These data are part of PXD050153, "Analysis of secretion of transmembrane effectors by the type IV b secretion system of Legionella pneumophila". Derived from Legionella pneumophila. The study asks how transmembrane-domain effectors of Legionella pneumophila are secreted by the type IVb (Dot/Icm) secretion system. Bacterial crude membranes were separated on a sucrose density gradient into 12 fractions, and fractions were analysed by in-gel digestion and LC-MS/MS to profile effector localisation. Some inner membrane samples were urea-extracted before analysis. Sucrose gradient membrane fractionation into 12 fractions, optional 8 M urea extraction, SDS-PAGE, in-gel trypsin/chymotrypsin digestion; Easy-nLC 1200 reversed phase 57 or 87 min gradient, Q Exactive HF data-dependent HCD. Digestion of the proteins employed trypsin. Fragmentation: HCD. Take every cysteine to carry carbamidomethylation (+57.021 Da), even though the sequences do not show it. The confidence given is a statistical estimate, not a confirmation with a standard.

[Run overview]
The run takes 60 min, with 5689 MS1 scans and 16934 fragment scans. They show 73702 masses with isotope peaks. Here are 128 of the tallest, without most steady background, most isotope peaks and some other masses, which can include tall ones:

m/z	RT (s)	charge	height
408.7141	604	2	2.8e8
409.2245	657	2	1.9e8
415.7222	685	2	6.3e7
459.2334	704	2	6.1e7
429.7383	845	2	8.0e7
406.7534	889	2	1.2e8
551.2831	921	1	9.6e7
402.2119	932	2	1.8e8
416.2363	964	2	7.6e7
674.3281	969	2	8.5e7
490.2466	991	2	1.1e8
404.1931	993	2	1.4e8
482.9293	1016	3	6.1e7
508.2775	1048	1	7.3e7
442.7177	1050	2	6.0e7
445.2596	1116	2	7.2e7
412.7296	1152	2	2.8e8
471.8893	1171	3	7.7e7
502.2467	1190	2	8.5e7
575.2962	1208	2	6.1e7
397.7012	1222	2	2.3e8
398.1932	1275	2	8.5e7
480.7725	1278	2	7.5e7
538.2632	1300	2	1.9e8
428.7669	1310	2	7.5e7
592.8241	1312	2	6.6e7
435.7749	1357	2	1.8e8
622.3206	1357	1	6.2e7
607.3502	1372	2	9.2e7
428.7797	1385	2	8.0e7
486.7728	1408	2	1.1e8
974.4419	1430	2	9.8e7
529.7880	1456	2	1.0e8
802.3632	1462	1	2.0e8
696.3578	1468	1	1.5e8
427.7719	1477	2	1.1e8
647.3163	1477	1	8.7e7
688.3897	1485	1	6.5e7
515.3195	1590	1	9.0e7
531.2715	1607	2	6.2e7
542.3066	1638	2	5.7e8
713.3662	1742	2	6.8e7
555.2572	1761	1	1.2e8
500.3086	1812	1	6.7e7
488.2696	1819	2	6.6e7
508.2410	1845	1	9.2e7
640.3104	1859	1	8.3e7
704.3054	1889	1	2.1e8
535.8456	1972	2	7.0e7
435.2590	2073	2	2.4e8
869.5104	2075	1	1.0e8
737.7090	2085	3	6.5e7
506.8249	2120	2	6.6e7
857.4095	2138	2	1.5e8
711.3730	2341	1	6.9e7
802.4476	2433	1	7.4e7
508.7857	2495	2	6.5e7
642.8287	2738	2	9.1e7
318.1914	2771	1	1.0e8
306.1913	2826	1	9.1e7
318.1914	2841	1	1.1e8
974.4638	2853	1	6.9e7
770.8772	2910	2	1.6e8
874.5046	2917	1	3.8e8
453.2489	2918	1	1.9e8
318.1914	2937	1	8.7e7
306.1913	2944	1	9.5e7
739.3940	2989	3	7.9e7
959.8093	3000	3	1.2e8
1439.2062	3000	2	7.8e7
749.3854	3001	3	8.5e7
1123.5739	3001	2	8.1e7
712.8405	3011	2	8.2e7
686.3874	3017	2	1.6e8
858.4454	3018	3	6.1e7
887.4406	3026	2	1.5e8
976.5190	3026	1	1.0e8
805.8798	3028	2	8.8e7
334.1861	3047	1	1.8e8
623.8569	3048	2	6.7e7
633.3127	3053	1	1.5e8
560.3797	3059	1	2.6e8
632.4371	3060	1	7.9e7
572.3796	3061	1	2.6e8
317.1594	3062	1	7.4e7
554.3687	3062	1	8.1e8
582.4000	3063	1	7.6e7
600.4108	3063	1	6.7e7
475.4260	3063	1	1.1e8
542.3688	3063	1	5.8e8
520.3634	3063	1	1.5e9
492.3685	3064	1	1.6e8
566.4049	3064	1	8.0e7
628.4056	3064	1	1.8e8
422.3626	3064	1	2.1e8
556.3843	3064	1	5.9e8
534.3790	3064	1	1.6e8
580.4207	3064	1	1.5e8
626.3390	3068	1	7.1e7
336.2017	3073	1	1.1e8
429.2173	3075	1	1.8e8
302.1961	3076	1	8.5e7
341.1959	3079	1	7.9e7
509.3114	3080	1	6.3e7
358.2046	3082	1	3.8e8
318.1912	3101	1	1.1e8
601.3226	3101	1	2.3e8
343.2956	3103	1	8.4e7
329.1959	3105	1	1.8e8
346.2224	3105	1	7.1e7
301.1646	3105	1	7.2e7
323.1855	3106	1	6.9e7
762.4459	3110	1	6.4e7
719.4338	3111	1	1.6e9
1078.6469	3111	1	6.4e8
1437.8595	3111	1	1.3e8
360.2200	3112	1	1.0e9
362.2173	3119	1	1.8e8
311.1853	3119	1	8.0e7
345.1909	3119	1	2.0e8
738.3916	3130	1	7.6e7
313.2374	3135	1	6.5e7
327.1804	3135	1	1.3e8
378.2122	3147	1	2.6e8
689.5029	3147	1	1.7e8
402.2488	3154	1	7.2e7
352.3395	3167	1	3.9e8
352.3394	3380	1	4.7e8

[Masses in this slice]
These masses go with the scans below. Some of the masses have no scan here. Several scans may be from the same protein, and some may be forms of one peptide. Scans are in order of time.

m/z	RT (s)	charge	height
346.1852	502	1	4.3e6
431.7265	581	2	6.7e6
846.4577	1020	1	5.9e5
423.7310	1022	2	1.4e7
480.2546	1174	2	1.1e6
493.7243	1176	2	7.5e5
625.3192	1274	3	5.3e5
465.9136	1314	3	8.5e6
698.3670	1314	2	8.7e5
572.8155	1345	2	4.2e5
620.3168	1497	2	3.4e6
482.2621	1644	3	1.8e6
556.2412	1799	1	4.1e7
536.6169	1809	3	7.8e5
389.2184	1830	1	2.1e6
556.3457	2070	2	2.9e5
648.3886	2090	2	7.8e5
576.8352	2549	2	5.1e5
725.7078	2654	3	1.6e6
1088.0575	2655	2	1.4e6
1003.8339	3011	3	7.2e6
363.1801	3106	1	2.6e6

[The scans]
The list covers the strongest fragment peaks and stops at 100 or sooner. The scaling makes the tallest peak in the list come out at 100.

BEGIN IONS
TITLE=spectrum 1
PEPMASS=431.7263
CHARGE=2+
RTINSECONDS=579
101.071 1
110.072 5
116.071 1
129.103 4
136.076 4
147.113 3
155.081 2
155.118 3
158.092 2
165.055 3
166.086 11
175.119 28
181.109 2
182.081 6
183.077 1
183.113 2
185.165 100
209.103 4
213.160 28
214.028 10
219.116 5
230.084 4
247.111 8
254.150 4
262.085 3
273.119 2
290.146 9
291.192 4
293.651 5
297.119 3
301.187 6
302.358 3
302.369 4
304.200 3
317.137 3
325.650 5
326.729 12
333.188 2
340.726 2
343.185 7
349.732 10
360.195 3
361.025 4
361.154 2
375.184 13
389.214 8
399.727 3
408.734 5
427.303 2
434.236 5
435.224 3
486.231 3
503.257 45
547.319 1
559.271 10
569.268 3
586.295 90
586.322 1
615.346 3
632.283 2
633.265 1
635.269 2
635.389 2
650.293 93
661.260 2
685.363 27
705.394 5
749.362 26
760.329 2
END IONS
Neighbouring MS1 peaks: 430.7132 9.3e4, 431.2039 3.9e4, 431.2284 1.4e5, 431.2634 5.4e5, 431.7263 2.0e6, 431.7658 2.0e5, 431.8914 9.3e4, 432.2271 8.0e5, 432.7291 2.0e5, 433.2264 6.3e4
ID: IVM(ox)NVDR (99%)
From: Protein HflK (hflK, Q5ZY88)
Fragment assignments: 158.092 (y1-17), 175.119 (y1), 185.165 (a2), 213.160 (b2), 219.116 (int(VM(ox)-28)), 247.111 (int(VM(ox))), 262.085 (int(M(ox)N)), 273.119 (y2-17), 290.146 (y2), 293.651 (y5-64(2+)), 317.137 (y5-17(2+)), 325.650 (y5(2+)), 343.185 (y6-64(2+)), 360.195 (b3), 361.154 (int(VM(ox)N)), 375.184 (y6(2+)), 389.214 (y3), 399.727 (prec-64(2+)), 486.231 (y4-17), 503.257 (y4), 586.295 (y5-64), 632.283 (y5-18), 633.265 (y5-17), 650.293 (y5), 685.363 (y6-64), 749.362 (y6)

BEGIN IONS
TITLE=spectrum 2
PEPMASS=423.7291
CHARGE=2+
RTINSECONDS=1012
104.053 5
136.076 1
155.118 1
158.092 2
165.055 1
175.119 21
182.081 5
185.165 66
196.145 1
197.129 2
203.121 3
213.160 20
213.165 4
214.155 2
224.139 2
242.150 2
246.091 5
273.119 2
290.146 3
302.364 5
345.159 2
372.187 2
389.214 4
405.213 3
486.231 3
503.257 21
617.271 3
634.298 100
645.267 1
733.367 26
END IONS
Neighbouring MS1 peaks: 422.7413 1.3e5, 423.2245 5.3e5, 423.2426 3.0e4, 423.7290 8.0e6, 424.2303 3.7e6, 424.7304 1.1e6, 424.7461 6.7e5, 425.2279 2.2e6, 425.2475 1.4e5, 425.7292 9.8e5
Against scan 1, the neutral mass is about 15.99 Da lighter. Recurring here: scan 1's b2, y1, y2, y3 and y4. Moved by the same mass: scan 1's y5 to 634.298, y6 to 733.367.
ID: IVMNVDR (99%)
From: Protein HflK (hflK, Q5ZY88)
Fragment assignments: 104.053 (imm. M), 158.092 (y1-17), 175.119 (y1), 185.165 (a2), 213.160 (b2), 246.091 (int(MN)), 273.119 (y2-17), 290.146 (y2), 345.159 (int(VMN)), 372.187 (y3-17), 389.214 (y3), 486.231 (y4-17), 503.257 (y4), 617.271 (y5-17), 634.298 (y5), 733.367 (y6)

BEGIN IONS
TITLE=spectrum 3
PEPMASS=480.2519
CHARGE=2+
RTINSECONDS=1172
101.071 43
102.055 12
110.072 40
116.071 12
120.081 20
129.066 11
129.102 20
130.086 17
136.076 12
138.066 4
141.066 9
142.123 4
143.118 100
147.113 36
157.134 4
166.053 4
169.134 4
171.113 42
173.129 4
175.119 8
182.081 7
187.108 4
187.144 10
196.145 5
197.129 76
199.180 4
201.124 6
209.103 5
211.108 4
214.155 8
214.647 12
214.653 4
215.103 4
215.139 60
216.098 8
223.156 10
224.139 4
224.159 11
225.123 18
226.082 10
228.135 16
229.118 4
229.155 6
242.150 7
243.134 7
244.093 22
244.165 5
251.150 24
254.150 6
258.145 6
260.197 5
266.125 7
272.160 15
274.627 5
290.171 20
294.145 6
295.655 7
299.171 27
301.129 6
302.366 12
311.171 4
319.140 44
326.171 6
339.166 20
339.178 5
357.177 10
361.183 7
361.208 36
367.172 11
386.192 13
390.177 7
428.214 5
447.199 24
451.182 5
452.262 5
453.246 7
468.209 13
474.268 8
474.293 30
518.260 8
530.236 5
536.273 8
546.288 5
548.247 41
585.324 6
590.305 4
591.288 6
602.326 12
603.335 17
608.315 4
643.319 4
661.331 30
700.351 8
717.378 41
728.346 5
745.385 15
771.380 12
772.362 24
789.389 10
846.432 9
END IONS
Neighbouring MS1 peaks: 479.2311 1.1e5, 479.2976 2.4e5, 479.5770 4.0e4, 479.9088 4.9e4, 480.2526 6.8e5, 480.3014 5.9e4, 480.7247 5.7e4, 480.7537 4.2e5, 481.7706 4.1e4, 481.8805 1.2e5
ID: AVQITGAHY (99%)
From: SdbC (sdbC, Q6RCR5)
Fragment assignments: 101.071 (imm. Q), 110.072 (imm. H), 136.076 (imm. Y), 143.118 (a2), 171.113 (b2), 182.081 (y1), 254.150 (int(ITG-18)), 266.125 (int(GAH)), 272.160 (int(ITG)), 274.627 (y5(2+)), 299.171 (b3), 301.129 (y2-18), 319.140 (y2), 367.172 (int(TGAH)), 386.192 (y7-18(2+)), 390.177 (y3), 447.199 (y4), 530.236 (y5-18), 548.247 (y5), 643.319 (y6-18), 661.331 (y6), 771.380 (y7-18), 772.362 (y7-17), 789.389 (y7)

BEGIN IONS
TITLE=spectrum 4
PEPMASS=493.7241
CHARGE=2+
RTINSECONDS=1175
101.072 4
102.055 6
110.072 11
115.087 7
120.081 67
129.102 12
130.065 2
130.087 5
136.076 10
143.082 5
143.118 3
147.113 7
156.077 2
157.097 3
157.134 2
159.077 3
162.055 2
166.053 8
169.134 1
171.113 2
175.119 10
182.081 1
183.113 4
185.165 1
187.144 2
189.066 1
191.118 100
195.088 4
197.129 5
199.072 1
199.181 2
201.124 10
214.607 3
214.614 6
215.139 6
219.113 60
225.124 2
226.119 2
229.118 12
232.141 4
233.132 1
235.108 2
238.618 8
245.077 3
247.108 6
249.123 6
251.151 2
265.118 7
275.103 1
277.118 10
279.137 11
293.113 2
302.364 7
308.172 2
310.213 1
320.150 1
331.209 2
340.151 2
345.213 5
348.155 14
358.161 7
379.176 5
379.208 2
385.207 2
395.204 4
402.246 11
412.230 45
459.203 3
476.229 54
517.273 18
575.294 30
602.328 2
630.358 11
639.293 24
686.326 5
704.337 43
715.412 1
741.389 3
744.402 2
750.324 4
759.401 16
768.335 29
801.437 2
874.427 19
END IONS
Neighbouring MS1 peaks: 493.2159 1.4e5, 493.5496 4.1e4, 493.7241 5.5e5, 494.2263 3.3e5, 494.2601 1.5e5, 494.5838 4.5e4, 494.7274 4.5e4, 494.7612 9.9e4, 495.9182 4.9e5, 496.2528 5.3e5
ID: AFEYPGM(ox)R (98%)
From: SdbC (sdbC, Q6RCR5)
Fragment assignments: 102.055 (imm. E), 120.081 (imm. F), 136.076 (imm. Y), 175.119 (y1), 191.118 (a2), 219.113 (b2), 238.618 (y4(2+)), 249.123 (int(FE-28)), 265.118 (int(EY-28)), 275.103 (int(EY-18)), 277.118 (int(FE)), 293.113 (int(EY)), 320.150 (y5(2+)), 348.155 (b3), 379.176 (y3), 412.230 (y4-64), 459.203 (y4-17), 476.229 (y4), 575.294 (y5-64), 639.293 (y5), 704.337 (y6-64), 750.324 (y6-18), 768.335 (y6)

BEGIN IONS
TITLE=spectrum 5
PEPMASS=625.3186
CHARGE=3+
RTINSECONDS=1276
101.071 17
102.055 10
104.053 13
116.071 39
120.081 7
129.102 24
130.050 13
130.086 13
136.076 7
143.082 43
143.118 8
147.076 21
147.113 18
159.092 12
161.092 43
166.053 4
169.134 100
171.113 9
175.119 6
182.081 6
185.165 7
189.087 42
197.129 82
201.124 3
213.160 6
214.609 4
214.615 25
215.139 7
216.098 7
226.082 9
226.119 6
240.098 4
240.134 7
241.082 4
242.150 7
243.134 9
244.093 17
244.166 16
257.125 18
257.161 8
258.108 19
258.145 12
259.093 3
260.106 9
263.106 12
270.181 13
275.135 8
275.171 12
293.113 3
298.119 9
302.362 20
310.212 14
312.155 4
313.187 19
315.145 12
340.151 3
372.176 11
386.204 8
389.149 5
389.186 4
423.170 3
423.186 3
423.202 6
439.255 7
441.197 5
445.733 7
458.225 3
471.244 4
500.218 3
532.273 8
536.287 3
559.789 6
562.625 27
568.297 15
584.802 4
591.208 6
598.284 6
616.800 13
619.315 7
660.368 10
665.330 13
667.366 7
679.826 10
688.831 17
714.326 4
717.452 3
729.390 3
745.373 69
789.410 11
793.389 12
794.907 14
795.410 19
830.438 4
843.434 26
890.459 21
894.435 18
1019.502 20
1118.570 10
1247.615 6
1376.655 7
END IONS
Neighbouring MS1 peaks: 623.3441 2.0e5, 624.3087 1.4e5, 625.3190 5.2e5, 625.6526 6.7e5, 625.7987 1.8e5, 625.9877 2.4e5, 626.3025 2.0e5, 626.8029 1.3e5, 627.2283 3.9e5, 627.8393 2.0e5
ID: STPVIEEVETEKQEQK (99%)
From: SdbC (sdbC, Q6RCR5)
Fragment assignments: 101.071 (imm. Q), 102.055 (imm. E), 129.102 (y1-18), 130.086 (y1-17), 147.113 (y1), 161.092 (a2), 189.087 (b2), 257.161 (y2-18), 258.145 (a3), 275.171 (y2), 310.212 (int(PVI)), 372.176 (int(IEE)), 386.204 (y3-18), 439.255 (int(PVIE)), 445.733 (y7(2+)), 471.244 (int(VIEE)), 532.273 (y4), 559.789 (y9(2+)), 562.625 (y14(3+)), 568.297 (int(PVIEE)), 619.315 (prec-18(3+)), 660.368 (y5), 667.366 (int(PVIEEV)), 679.826 (y11-18(2+)), 688.831 (y11(2+)), 745.373 (y12(2+)), 789.410 (y6), 794.907 (y13(2+)), 795.410 (y13(2+) 13C), 843.434 (y14(2+)), 890.459 (y7), 1019.502 (y8), 1118.570 (y9), 1247.615 (y10), 1376.655 (y11)

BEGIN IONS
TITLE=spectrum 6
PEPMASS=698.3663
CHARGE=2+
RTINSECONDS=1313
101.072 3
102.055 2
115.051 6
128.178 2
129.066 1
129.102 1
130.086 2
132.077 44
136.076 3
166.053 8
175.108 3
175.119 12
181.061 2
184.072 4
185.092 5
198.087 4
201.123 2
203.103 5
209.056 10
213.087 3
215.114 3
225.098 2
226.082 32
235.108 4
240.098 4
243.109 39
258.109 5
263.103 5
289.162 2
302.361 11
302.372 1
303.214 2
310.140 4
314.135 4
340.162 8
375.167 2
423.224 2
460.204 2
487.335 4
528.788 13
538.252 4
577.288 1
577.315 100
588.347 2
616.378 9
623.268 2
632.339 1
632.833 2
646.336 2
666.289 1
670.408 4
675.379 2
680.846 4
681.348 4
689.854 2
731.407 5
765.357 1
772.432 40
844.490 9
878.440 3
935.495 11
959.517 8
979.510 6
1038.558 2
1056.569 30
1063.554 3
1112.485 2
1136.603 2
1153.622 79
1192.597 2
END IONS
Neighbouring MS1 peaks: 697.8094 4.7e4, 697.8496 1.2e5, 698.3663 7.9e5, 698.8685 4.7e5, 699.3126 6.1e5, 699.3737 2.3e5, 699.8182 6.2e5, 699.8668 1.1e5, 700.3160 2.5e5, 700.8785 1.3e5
ID: NQPPDLDEALKR (99%)
From: Protein HflK (hflK, Q5ZY88)
Fragment assignments: 101.072 (imm. Q), 102.055 (imm. E), 175.119 (y1), 185.092 (int(PD-28)), 213.087 (int(PD)), 215.114 (a2), 225.098 (b2-18), 226.082 (b2-17), 243.109 (b2), 303.214 (y2), 310.140 (int(PPD)), 340.162 (b3), 423.224 (int(PPDL)), 487.335 (y4), 528.788 (y9(2+)), 538.252 (int(PPDLD)), 577.315 (y10(2+)), 616.378 (y5), 632.339 (y11-18(2+)), 632.833 (y11-17(2+)), 689.854 (prec-17(2+)), 731.407 (y6), 844.490 (y7), 959.517 (y8), 1038.558 (y9-18), 1056.569 (y9), 1136.603 (y10-17), 1153.622 (y10)
Looks chimeric with: TTEQYPSSLVNR/2 at m/z 697.85, with 203.103 (b2), 289.162 (y2), 460.204 (b4), 588.347 (y5), 623.268 (b5), 675.379 (y6), 772.432 (y7), 935.495 (y8), 1063.554 (y9), 1192.597 (y10)

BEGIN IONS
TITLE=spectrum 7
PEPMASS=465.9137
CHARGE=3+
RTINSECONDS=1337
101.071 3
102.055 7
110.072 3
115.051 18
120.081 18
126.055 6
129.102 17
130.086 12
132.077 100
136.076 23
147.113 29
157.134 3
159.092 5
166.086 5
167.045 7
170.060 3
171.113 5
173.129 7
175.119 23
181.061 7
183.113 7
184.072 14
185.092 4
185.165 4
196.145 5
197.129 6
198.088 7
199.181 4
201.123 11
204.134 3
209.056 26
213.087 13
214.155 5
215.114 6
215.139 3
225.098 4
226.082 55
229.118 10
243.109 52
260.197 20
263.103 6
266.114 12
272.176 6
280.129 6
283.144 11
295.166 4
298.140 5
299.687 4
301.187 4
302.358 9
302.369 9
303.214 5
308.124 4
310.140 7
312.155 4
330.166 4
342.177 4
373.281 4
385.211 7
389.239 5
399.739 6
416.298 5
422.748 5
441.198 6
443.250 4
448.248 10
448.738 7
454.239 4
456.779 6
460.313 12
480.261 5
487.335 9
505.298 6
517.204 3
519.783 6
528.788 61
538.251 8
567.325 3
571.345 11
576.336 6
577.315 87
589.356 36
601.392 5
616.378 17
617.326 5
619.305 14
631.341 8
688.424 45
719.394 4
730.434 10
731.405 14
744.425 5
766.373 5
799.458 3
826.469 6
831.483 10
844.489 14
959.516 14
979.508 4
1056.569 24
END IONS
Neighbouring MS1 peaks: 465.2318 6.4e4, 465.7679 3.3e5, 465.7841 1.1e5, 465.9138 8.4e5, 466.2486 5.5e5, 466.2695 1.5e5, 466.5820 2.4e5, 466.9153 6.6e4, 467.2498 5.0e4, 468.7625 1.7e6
The same neutral mass as scan 6, in a different charge state and at about the same time. The peaks in common include that scan's y4, y5, y6, y7, y8, y9, y9(2+) and y10(2+).
ID: NQPPDLDEALKR (99%)
From: Protein HflK (hflK, Q5ZY88)
Fragment assignments: 101.071 (imm. Q), 102.055 (imm. E), 175.119 (y1), 215.114 (a2), 225.098 (b2-18), 226.082 (b2-17), 243.109 (b2), 299.687 (y5-18(2+)), 303.214 (y2), 310.140 (int(PPD)), 385.211 (y10(3+)), 416.298 (y3), 422.748 (y7(2+)), 441.198 (int(PDLD)), 480.261 (y8(2+)), 487.335 (y4), 519.783 (y9-18(2+)), 528.788 (y9(2+)), 538.251 (int(PPDLD)), 577.315 (y10(2+)), 616.378 (y5), 731.405 (y6), 844.489 (y7), 959.516 (y8), 1056.569 (y9)
Looks chimeric with: NQVESILK/2 at m/z 465.77, with 147.113 (y1), 260.197 (y2), 342.177 (b3), 373.281 (y3), 460.313 (y4), 589.356 (y5), 688.424 (y6)

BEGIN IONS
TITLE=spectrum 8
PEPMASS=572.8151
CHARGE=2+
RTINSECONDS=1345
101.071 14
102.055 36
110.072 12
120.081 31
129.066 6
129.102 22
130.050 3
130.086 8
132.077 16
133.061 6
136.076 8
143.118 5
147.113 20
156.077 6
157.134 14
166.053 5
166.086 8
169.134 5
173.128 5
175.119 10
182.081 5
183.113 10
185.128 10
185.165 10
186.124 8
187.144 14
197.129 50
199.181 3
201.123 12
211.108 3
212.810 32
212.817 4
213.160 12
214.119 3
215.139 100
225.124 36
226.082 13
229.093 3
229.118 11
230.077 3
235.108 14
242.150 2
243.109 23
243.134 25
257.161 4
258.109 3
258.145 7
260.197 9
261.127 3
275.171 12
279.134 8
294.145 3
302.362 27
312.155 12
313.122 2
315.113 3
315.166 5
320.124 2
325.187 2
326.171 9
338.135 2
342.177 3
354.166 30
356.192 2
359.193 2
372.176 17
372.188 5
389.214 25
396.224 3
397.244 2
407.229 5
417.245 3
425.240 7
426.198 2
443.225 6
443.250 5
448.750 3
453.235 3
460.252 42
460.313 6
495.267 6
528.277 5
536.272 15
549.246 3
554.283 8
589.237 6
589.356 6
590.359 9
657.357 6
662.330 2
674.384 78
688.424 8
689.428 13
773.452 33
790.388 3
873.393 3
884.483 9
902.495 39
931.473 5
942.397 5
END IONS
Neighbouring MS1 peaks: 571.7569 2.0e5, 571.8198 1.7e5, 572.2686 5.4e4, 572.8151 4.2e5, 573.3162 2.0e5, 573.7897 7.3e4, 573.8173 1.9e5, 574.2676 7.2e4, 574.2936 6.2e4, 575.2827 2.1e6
ID: EIEVTLANQK (99%)
From: SdbC (sdbC, Q6RCR5)
Fragment assignments: 101.071 (imm. Q), 102.055 (a1), 129.102 (y1-18), 130.086 (y1-17), 147.113 (y1), 157.134 (int(LA-28)), 173.128 (int(VT-28)), 183.113 (int(VT-18)), 185.128 (int(LA)), 201.123 (int(VT)), 211.108 (int(EV-18)), 215.139 (a2), 225.124 (b2-18), 229.118 (int(EV)), 243.109 (int(NQ)), 243.134 (b2), 257.161 (y2-18), 258.145 (y2-17), 275.171 (y2), 354.166 (b3-18), 372.176 (b3), 372.188 (y3-17), 389.214 (y3), 443.225 (y4-17), 443.250 (int(IEVT)), 453.235 (b4-18), 460.252 (y4), 554.283 (b5-18), 657.357 (y6-17), 674.384 (y6), 773.452 (y7), 884.483 (y8-18), 902.495 (y8)

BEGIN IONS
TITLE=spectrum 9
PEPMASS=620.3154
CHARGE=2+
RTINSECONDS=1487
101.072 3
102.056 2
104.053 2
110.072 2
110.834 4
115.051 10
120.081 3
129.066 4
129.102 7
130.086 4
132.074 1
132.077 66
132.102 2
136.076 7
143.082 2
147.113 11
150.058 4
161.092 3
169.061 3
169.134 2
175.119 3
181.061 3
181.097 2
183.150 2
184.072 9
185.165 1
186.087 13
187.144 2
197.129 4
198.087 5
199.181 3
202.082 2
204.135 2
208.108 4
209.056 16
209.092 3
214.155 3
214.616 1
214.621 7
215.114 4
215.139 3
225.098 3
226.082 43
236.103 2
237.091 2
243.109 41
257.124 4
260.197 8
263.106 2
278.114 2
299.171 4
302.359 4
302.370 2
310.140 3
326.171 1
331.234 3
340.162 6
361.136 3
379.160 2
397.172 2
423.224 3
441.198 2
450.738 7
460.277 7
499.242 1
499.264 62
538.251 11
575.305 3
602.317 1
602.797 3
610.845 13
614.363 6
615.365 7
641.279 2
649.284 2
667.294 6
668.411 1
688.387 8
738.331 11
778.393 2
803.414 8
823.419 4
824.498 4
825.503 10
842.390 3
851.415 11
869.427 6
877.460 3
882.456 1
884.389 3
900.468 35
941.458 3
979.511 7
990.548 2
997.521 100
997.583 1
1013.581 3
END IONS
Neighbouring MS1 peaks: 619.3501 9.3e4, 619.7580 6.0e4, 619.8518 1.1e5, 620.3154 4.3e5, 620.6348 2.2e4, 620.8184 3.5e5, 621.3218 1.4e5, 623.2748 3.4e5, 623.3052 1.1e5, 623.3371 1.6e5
Against scan 6, the neutral mass is about 156.10 Da lighter. Shared peaks include scan 6's b2 and b3. Shifted by that mass: scan 6's y2 to 147.113 (y1 here), y4 to 331.234 (y3 here), y5 to 460.277 (y4 here), y6 to 575.305 (y5 here), y7 to 688.387 (y6 here).
ID: NQPPDLDEALK (99%)
From: Protein HflK (hflK, Q5ZY88)
Fragment assignments: 101.072 (imm. Q), 102.056 (imm. E), 129.102 (y1-18), 130.086 (y1-17), 147.113 (y1), 215.114 (a2), 225.098 (b2-18), 226.082 (b2-17), 243.109 (b2), 260.197 (y2), 310.140 (int(PPD)), 326.171 (int(PDL)), 331.234 (y3), 340.162 (b3), 423.224 (int(PPDL)), 441.198 (int(PDLD)), 450.738 (y8(2+)), 460.277 (y4), 499.264 (y9(2+)), 538.251 (int(PPDLD)), 575.305 (y5), 641.279 (int(PDLDEA)), 667.294 (int(PPDLDE)), 688.387 (y6), 803.414 (y7), 882.456 (y8-18), 900.468 (y8), 979.511 (y9-18), 997.521 (y9)

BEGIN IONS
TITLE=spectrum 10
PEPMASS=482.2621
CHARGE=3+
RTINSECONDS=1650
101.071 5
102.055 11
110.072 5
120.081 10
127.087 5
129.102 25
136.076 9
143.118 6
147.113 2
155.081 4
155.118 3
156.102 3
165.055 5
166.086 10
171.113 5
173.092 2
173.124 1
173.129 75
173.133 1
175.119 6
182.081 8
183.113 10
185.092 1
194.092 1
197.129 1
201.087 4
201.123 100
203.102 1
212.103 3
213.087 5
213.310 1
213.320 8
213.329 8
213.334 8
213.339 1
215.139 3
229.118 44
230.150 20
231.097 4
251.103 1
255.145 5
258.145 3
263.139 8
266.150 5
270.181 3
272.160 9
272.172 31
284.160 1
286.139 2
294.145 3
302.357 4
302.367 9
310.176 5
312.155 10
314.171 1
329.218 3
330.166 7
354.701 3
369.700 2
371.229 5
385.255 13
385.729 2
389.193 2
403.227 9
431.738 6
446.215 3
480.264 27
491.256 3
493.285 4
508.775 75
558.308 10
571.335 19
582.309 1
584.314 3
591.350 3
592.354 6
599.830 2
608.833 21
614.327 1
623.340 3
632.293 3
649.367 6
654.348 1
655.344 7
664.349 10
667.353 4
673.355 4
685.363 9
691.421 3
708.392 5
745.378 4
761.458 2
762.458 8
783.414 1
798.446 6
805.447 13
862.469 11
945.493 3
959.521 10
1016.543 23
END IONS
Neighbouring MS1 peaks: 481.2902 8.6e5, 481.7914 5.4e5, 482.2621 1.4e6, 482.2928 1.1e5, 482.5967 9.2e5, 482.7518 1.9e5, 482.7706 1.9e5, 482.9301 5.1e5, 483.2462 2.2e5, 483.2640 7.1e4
ID: VETVGPGPHWIPR (99%)
From: Protein HflK (hflK, Q5ZY88)
Fragment assignments: 102.055 (imm. E), 110.072 (imm. H), 127.087 (int(GP-28)), 155.081 (int(GP)), 175.119 (y1), 201.123 (a2), 203.102 (int(ET-28)), 212.103 (int(GPG)), 213.087 (int(ET-18)), 229.118 (b2), 231.097 (int(ET)), 255.145 (y2-17), 258.145 (int(TVG)), 272.172 (y2), 312.155 (b3-18), 330.166 (b3), 354.701 (y5(2+)), 385.255 (y3), 389.193 (int(PGPH)), 403.227 (y6(2+)), 431.738 (y7(2+)), 480.264 (y8(2+)), 508.775 (y9(2+)), 558.308 (y10(2+)), 571.335 (y4), 599.830 (y11-18(2+)), 608.833 (y11(2+)), 664.349 (y12-18(2+)), 673.355 (y12(2+)), 708.392 (y5), 805.447 (y6), 862.469 (y7), 959.521 (y8), 1016.543 (y9)

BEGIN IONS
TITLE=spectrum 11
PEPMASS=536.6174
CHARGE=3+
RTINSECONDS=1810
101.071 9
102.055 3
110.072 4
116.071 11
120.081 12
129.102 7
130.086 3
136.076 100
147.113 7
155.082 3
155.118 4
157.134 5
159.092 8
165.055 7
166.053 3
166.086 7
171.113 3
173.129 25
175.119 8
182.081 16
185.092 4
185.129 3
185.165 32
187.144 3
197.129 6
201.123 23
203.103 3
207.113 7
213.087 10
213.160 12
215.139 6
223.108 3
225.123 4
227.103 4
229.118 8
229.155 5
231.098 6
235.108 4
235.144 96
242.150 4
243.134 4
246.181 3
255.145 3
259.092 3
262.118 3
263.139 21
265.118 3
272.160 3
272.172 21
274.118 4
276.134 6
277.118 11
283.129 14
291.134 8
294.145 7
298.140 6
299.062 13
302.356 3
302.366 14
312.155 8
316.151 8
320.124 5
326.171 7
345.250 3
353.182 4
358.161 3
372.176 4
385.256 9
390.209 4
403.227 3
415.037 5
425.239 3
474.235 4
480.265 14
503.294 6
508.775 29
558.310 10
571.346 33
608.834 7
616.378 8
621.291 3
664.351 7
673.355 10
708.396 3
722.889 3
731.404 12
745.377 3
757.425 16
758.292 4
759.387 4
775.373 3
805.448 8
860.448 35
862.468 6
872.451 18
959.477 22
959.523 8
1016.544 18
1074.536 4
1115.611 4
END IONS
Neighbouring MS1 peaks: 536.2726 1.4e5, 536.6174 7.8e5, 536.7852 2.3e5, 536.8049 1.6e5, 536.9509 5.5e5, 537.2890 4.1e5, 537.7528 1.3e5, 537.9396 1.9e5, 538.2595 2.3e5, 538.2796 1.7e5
Against scan 10, this peptide measures about 163.07 Da heavier. Recurring here: scan 10's y7, y8, y8(2+), y9, y9(2+), y10(2+), y11(2+) and y12(2+).
ID: YVETVGPGPHWIPR (99%)
From: Protein HflK (hflK, Q5ZY88)
Fragment assignments: 102.055 (imm. E), 110.072 (imm. H), 136.076 (imm. Y), 155.082 (int(GP)), 159.092 (imm. W), 175.119 (y1), 203.103 (int(ET-28)), 213.087 (int(ET-18)), 229.118 (int(VE)), 231.098 (int(ET)), 235.144 (a2), 255.145 (y2-17), 263.139 (b2), 272.172 (y2), 385.256 (y3), 403.227 (y6(2+)), 480.265 (y8(2+)), 508.775 (y9(2+)), 558.310 (y10(2+)), 608.834 (y11(2+)), 664.351 (y12-18(2+)), 673.355 (y12(2+)), 708.396 (y5), 722.889 (y13(2+)), 805.448 (y6), 862.468 (y7), 959.523 (y8), 1016.544 (y9), 1115.611 (y10)
Looks chimeric with: LSDWPEVVK/2 at m/z 536.79, with 147.113 (y1), 201.123 (b2), 246.181 (y2), 316.151 (b3), 345.250 (y3), 571.346 (y5), 757.425 (y6), 872.451 (y7)

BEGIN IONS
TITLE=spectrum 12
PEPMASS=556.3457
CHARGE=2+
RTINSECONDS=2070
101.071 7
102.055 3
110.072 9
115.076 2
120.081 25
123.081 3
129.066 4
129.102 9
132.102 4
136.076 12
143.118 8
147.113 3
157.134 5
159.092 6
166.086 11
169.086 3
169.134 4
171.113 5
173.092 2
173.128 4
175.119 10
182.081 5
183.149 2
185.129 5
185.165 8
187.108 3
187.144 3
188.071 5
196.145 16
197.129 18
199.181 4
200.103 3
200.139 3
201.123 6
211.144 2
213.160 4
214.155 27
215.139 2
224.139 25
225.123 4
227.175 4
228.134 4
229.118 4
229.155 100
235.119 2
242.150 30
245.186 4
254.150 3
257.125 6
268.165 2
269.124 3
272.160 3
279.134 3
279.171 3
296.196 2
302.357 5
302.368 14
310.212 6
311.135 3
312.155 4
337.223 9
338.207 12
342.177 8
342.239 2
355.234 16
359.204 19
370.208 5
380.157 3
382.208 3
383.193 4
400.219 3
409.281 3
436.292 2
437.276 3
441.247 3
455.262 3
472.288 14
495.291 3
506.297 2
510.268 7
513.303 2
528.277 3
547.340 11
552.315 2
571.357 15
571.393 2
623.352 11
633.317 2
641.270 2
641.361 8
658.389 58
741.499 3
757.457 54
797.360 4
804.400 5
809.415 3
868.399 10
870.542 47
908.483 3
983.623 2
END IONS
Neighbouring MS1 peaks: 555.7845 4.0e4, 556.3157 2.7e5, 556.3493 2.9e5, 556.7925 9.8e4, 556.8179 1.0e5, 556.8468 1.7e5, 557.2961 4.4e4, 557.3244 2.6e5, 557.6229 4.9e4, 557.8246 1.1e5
ID: QLIVSVLPSR (99%)
From: SdbC (sdbC, Q6RCR5)
Fragment assignments: 101.071 (a1), 175.119 (y1), 183.149 (int(LP-28)), 185.165 (int(IV-28)), 187.108 (int(VS)), 199.181 (int(LI-28)), 211.144 (int(LP)), 213.160 (int(IV)), 214.155 (a2), 224.139 (b2-18), 225.123 (b2-17), 227.175 (int(LI)), 242.150 (b2), 310.212 (int(VLP)), 337.223 (b3-18), 338.207 (b3-17), 342.177 (y3-17), 355.234 (b3), 359.204 (y3), 436.292 (b4-18), 437.276 (b4-17), 455.262 (y4-17), 472.288 (y4), 547.340 (prec-18(2+)), 571.357 (y5), 641.361 (y6-17), 658.389 (y6), 757.457 (y7), 870.542 (y8), 983.623 (y9)

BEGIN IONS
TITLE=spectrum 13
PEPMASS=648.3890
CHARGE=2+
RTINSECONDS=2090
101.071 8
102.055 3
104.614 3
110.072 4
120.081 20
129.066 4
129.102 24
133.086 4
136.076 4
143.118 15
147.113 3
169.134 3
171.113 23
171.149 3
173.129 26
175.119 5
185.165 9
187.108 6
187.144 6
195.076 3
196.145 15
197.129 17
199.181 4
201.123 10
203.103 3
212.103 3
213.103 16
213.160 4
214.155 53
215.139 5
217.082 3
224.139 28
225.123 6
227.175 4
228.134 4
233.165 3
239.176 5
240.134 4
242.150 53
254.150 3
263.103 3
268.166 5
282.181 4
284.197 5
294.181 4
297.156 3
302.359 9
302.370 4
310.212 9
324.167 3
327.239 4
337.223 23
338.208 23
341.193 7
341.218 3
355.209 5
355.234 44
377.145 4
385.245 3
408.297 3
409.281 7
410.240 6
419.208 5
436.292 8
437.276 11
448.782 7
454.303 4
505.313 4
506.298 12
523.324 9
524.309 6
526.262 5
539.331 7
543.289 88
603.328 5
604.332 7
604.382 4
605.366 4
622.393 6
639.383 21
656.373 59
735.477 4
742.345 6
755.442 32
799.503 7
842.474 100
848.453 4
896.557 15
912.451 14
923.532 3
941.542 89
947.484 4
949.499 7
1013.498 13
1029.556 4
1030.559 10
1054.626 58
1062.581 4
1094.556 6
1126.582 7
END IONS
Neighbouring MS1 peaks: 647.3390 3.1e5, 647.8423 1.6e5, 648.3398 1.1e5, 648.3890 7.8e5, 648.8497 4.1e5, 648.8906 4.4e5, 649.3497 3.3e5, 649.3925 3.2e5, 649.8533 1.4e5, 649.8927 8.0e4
Relative to scan 12, the neutral mass is about 184.09 Da heavier. Recurring here: that scan's b2 and b3. Moved by the same mass: scan 12's y3 to 543.289 (y5 here), y4 to 656.373 (y6 here), y5 to 755.442 (y7 here), y6 to 842.474 (y8 here), y7 to 941.542 (y9 here).
ID: QLIVSVLPSRPS (99%)
From: SdbC (sdbC, Q6RCR5)
Fragment assignments: 101.071 (a1), 185.165 (int(IV-28)), 187.108 (int(VS)), 199.181 (int(LI-28)), 203.103 (y2), 213.160 (int(IV)), 214.155 (a2), 224.139 (b2-18), 225.123 (b2-17), 227.175 (int(LI)), 242.150 (b2), 310.212 (int(VLP)), 327.239 (a3), 337.223 (b3-18), 338.208 (b3-17), 341.193 (y3-18), 355.234 (b3), 436.292 (b4-18), 437.276 (b4-17), 454.303 (b4), 523.324 (b5-18), 524.309 (b5-17), 526.262 (y5-17), 543.289 (y5), 622.393 (b6-18), 639.383 (prec-18(2+)), 656.373 (y6), 735.477 (b7-18), 755.442 (y7), 842.474 (y8), 923.532 (y9-18), 941.542 (y9), 1054.626 (y10)

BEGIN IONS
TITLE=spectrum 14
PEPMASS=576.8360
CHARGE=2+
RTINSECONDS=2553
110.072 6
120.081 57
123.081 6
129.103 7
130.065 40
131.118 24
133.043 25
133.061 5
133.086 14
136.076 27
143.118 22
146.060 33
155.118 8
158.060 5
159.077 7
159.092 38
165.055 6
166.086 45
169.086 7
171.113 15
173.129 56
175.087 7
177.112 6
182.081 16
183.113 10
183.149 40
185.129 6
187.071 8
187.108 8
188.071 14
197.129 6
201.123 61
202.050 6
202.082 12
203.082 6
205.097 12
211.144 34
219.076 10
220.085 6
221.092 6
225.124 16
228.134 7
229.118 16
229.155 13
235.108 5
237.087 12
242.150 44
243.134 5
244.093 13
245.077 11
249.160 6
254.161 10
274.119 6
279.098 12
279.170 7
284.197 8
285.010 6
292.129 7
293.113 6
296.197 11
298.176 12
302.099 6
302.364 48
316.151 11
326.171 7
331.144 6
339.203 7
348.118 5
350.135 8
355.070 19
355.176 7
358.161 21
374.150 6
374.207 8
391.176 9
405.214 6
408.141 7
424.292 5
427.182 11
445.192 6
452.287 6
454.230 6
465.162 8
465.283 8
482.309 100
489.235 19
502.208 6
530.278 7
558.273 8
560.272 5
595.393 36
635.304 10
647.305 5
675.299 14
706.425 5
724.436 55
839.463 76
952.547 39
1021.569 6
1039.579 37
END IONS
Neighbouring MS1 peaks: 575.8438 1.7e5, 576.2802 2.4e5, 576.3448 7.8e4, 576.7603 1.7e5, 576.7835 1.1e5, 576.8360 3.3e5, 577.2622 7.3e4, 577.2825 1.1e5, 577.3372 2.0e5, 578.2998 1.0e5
ID: LSLDELPRPL (99%)
From: SdbC (sdbC, Q6RCR5)
Fragment assignments: 173.129 (a2), 183.113 (b2-18), 201.123 (b2), 211.144 (y2-18), 229.155 (y2), 296.197 (b3-18), 316.151 (int(SLD)), 358.161 (int(LDE)), 445.192 (int(SLDE)), 465.283 (y4-17), 482.309 (y4), 558.273 (b5), 595.393 (y5), 706.425 (y6-18), 724.436 (y6), 839.463 (y7), 952.547 (y8), 1021.569 (b9), 1039.579 (y9)

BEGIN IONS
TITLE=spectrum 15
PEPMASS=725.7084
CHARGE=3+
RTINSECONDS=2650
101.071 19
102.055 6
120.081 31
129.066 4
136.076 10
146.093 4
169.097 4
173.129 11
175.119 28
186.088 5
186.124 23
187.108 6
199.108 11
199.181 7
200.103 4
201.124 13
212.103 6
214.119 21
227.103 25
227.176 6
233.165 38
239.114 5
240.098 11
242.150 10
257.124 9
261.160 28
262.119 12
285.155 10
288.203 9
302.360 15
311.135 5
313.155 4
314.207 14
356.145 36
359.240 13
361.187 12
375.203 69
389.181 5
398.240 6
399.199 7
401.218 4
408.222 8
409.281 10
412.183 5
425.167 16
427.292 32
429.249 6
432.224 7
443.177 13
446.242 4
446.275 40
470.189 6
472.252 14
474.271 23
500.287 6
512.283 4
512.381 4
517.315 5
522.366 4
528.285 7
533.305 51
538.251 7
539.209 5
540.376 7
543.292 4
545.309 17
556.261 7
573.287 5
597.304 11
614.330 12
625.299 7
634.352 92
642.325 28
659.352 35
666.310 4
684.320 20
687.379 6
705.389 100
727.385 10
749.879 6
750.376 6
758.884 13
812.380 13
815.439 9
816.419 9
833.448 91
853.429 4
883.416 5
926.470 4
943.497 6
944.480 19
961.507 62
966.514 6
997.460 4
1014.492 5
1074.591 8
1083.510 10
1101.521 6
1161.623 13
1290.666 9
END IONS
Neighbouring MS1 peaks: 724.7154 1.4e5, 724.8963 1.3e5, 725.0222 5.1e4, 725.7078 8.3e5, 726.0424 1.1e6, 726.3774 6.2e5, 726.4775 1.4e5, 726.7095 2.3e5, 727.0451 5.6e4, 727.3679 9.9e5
ID: LFNVANPEESLQQATSSALR (99%)
From: Protein HflK (hflK, Q5ZY88)
Fragment assignments: 101.071 (imm. Q), 102.055 (imm. E), 120.081 (imm. F), 173.129 (int(SL-28)), 175.119 (y1), 186.088 (int(AN)), 186.124 (int(NV-28)), 199.108 (int(PE-28)), 200.103 (int(QA)), 201.124 (int(SL)), 212.103 (int(NP)), 214.119 (int(NV)), 227.103 (int(PE)), 233.165 (a2), 242.150 (int(LQ)), 257.124 (int(QQ)), 261.160 (b2), 262.119 (int(FN)), 285.155 (int(NVA)), 288.203 (y2), 356.145 (int(PEE)), 359.240 (y3), 361.187 (int(FNV)), 375.203 (b3), 399.199 (int(NVAN)), 408.222 (y8-18(2+)), 412.183 (int(ANPE)), 429.249 (y4-17), 432.224 (int(FNVA)), 443.177 (int(PEES)), 446.275 (y4), 470.189 (int(NPEE)), 472.252 (y9-18(2+)), 474.271 (b4), 517.315 (a5), 528.285 (b5-17), 533.305 (y5), 545.309 (b5), 556.261 (int(PEESL)), 634.352 (y6), 642.325 (b6-17), 659.352 (b6), 684.320 (int(PEESLQ)), 687.379 (y7-18), 705.389 (y7), 749.879 (y14-18(2+)), 750.376 (y14-17(2+)), 758.884 (y14(2+)), 815.439 (y8-18), 816.419 (y8-17), 833.448 (y8), 943.497 (y9-18), 944.480 (y9-17), 961.507 (y9), 997.460 (b9-17), 1014.492 (b9), 1074.591 (y10), 1083.510 (b10-18), 1101.521 (b10), 1161.623 (y11), 1290.666 (y12)

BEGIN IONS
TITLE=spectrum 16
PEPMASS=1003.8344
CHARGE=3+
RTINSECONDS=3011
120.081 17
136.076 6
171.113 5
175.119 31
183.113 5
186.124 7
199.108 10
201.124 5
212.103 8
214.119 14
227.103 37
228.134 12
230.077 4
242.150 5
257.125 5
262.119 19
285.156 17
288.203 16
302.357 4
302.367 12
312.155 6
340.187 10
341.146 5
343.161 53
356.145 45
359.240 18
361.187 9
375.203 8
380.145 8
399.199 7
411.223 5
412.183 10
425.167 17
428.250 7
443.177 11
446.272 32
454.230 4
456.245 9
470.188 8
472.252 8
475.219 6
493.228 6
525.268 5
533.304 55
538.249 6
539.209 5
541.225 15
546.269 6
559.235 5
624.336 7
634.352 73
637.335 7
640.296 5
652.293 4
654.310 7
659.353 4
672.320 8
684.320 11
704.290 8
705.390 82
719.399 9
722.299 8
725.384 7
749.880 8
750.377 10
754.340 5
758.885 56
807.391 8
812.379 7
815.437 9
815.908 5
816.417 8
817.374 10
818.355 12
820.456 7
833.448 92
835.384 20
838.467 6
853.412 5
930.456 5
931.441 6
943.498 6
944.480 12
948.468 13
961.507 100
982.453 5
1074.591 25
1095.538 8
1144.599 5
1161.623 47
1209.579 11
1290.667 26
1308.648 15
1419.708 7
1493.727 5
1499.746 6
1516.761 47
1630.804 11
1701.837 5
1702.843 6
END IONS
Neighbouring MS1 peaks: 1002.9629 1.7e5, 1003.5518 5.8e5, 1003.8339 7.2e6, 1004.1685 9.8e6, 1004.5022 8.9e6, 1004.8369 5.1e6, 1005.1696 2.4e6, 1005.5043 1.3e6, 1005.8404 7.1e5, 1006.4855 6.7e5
Against scan 15, the neutral mass is about 834.38 Da heavier. Recurring here: that scan's y6, y7, y8, y9, y10, y11, y12 and y14(2+). Moved by the same mass: that scan's b2 to 1095.538 (b9 here), b3 to 1209.579 (b10 here), b4 to 1308.648 (b11 here), b6 to 1493.727 (b13 here).
ID: INDLSEYLFNVANPEESLQQATSSALR (99%)
From: Protein HflK (hflK, Q5ZY88)
Fragment assignments: 120.081 (imm. F), 136.076 (imm. Y), 171.113 (int(VA)), 175.119 (y1), 183.113 (int(LS-18)), 186.124 (int(NV-28)), 199.108 (int(PE-28)), 201.124 (int(LS)), 212.103 (int(NP)), 214.119 (int(NV)), 227.103 (int(PE)), 228.134 (b2), 230.077 (int(ND)), 242.150 (int(LQ)), 257.125 (int(QQ)), 262.119 (int(FN)), 285.156 (int(NVA)), 288.203 (y2), 341.146 (int(NPE)), 343.161 (b3), 356.145 (int(PEE)), 359.240 (y3), 361.187 (int(FNV)), 375.203 (int(LFN)), 380.145 (int(SEY)), 399.199 (int(NVAN)), 412.183 (int(ANPE)), 428.250 (a4), 443.177 (int(PEES)), 446.272 (y4), 456.245 (b4), 470.188 (int(NPEE)), 472.252 (y9-18(2+)), 493.228 (int(LSEY)), 525.268 (b5-18), 533.304 (y5), 634.352 (y6), 654.310 (b6-18), 672.320 (b6), 684.320 (int(PEESLQ)), 705.390 (y7), 749.880 (y14-18(2+)), 750.377 (y14-17(2+)), 758.885 (y14(2+)), 807.391 (y15-17(2+)), 815.437 (y8-18), 815.908 (y15(2+)), 816.417 (y8-17), 817.374 (b7-18), 818.355 (b7-17), 833.448 (y8), 835.384 (b7), 930.456 (b8-18), 931.441 (b8-17), 943.498 (y9-18), 944.480 (y9-17), 948.468 (b8), 961.507 (y9), 1074.591 (y10), 1095.538 (b9), 1144.599 (y11-17), 1161.623 (y11), 1209.579 (b10), 1290.667 (y12), 1308.648 (b11), 1419.708 (y13), 1493.727 (b13), 1499.746 (y14-17), 1516.761 (y14), 1630.804 (y15), 1701.837 (y16), 1702.843 (y16 13C)

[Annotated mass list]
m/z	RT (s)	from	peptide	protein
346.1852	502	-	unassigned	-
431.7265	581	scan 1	IVM(ox)NVDR	hflK
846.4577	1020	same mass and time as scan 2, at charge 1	IVMNVDR	hflK
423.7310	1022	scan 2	IVMNVDR	hflK
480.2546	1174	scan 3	AVQITGAHY	sdbC
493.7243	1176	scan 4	AFEYPGM(ox)R	sdbC
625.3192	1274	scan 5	STPVIEEVETEKQEQK	sdbC
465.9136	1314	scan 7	NQPPDLDEALKR	hflK
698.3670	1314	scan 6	NQPPDLDEALKR	hflK
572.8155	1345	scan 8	EIEVTLANQK	sdbC
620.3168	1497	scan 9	NQPPDLDEALK	hflK
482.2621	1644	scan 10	VETVGPGPHWIPR	hflK
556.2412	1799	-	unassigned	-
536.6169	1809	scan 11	YVETVGPGPHWIPR	hflK
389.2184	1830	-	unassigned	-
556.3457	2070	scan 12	QLIVSVLPSR	sdbC
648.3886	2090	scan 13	QLIVSVLPSRPS	sdbC
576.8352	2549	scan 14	LSLDELPRPL	sdbC
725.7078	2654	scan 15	LFNVANPEESLQQATSSALR	hflK
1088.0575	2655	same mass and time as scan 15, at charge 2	LFNVANPEESLQQATSSALR	hflK
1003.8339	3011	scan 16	INDLSEYLFNVANPEESLQQATSSALR	hflK
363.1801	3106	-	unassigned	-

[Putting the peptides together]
- Scans 1, 2, 6, 7, 9, 10, 11, 15 and 16: 7 peptides of Protein HflK (hflK, Q5ZY88). These scans cover residues 17-28, 91-104, 110-116 and 144-170 of its 380 residues.
- Scans 3, 4, 5, 8, 12, 13 and 14: 7 peptides of SdbC (sdbC, Q6RCR5). These scans cover residues 70-79, 132-140, 142-149, 377-386, 395-406 and 414-429 of its 434 residues.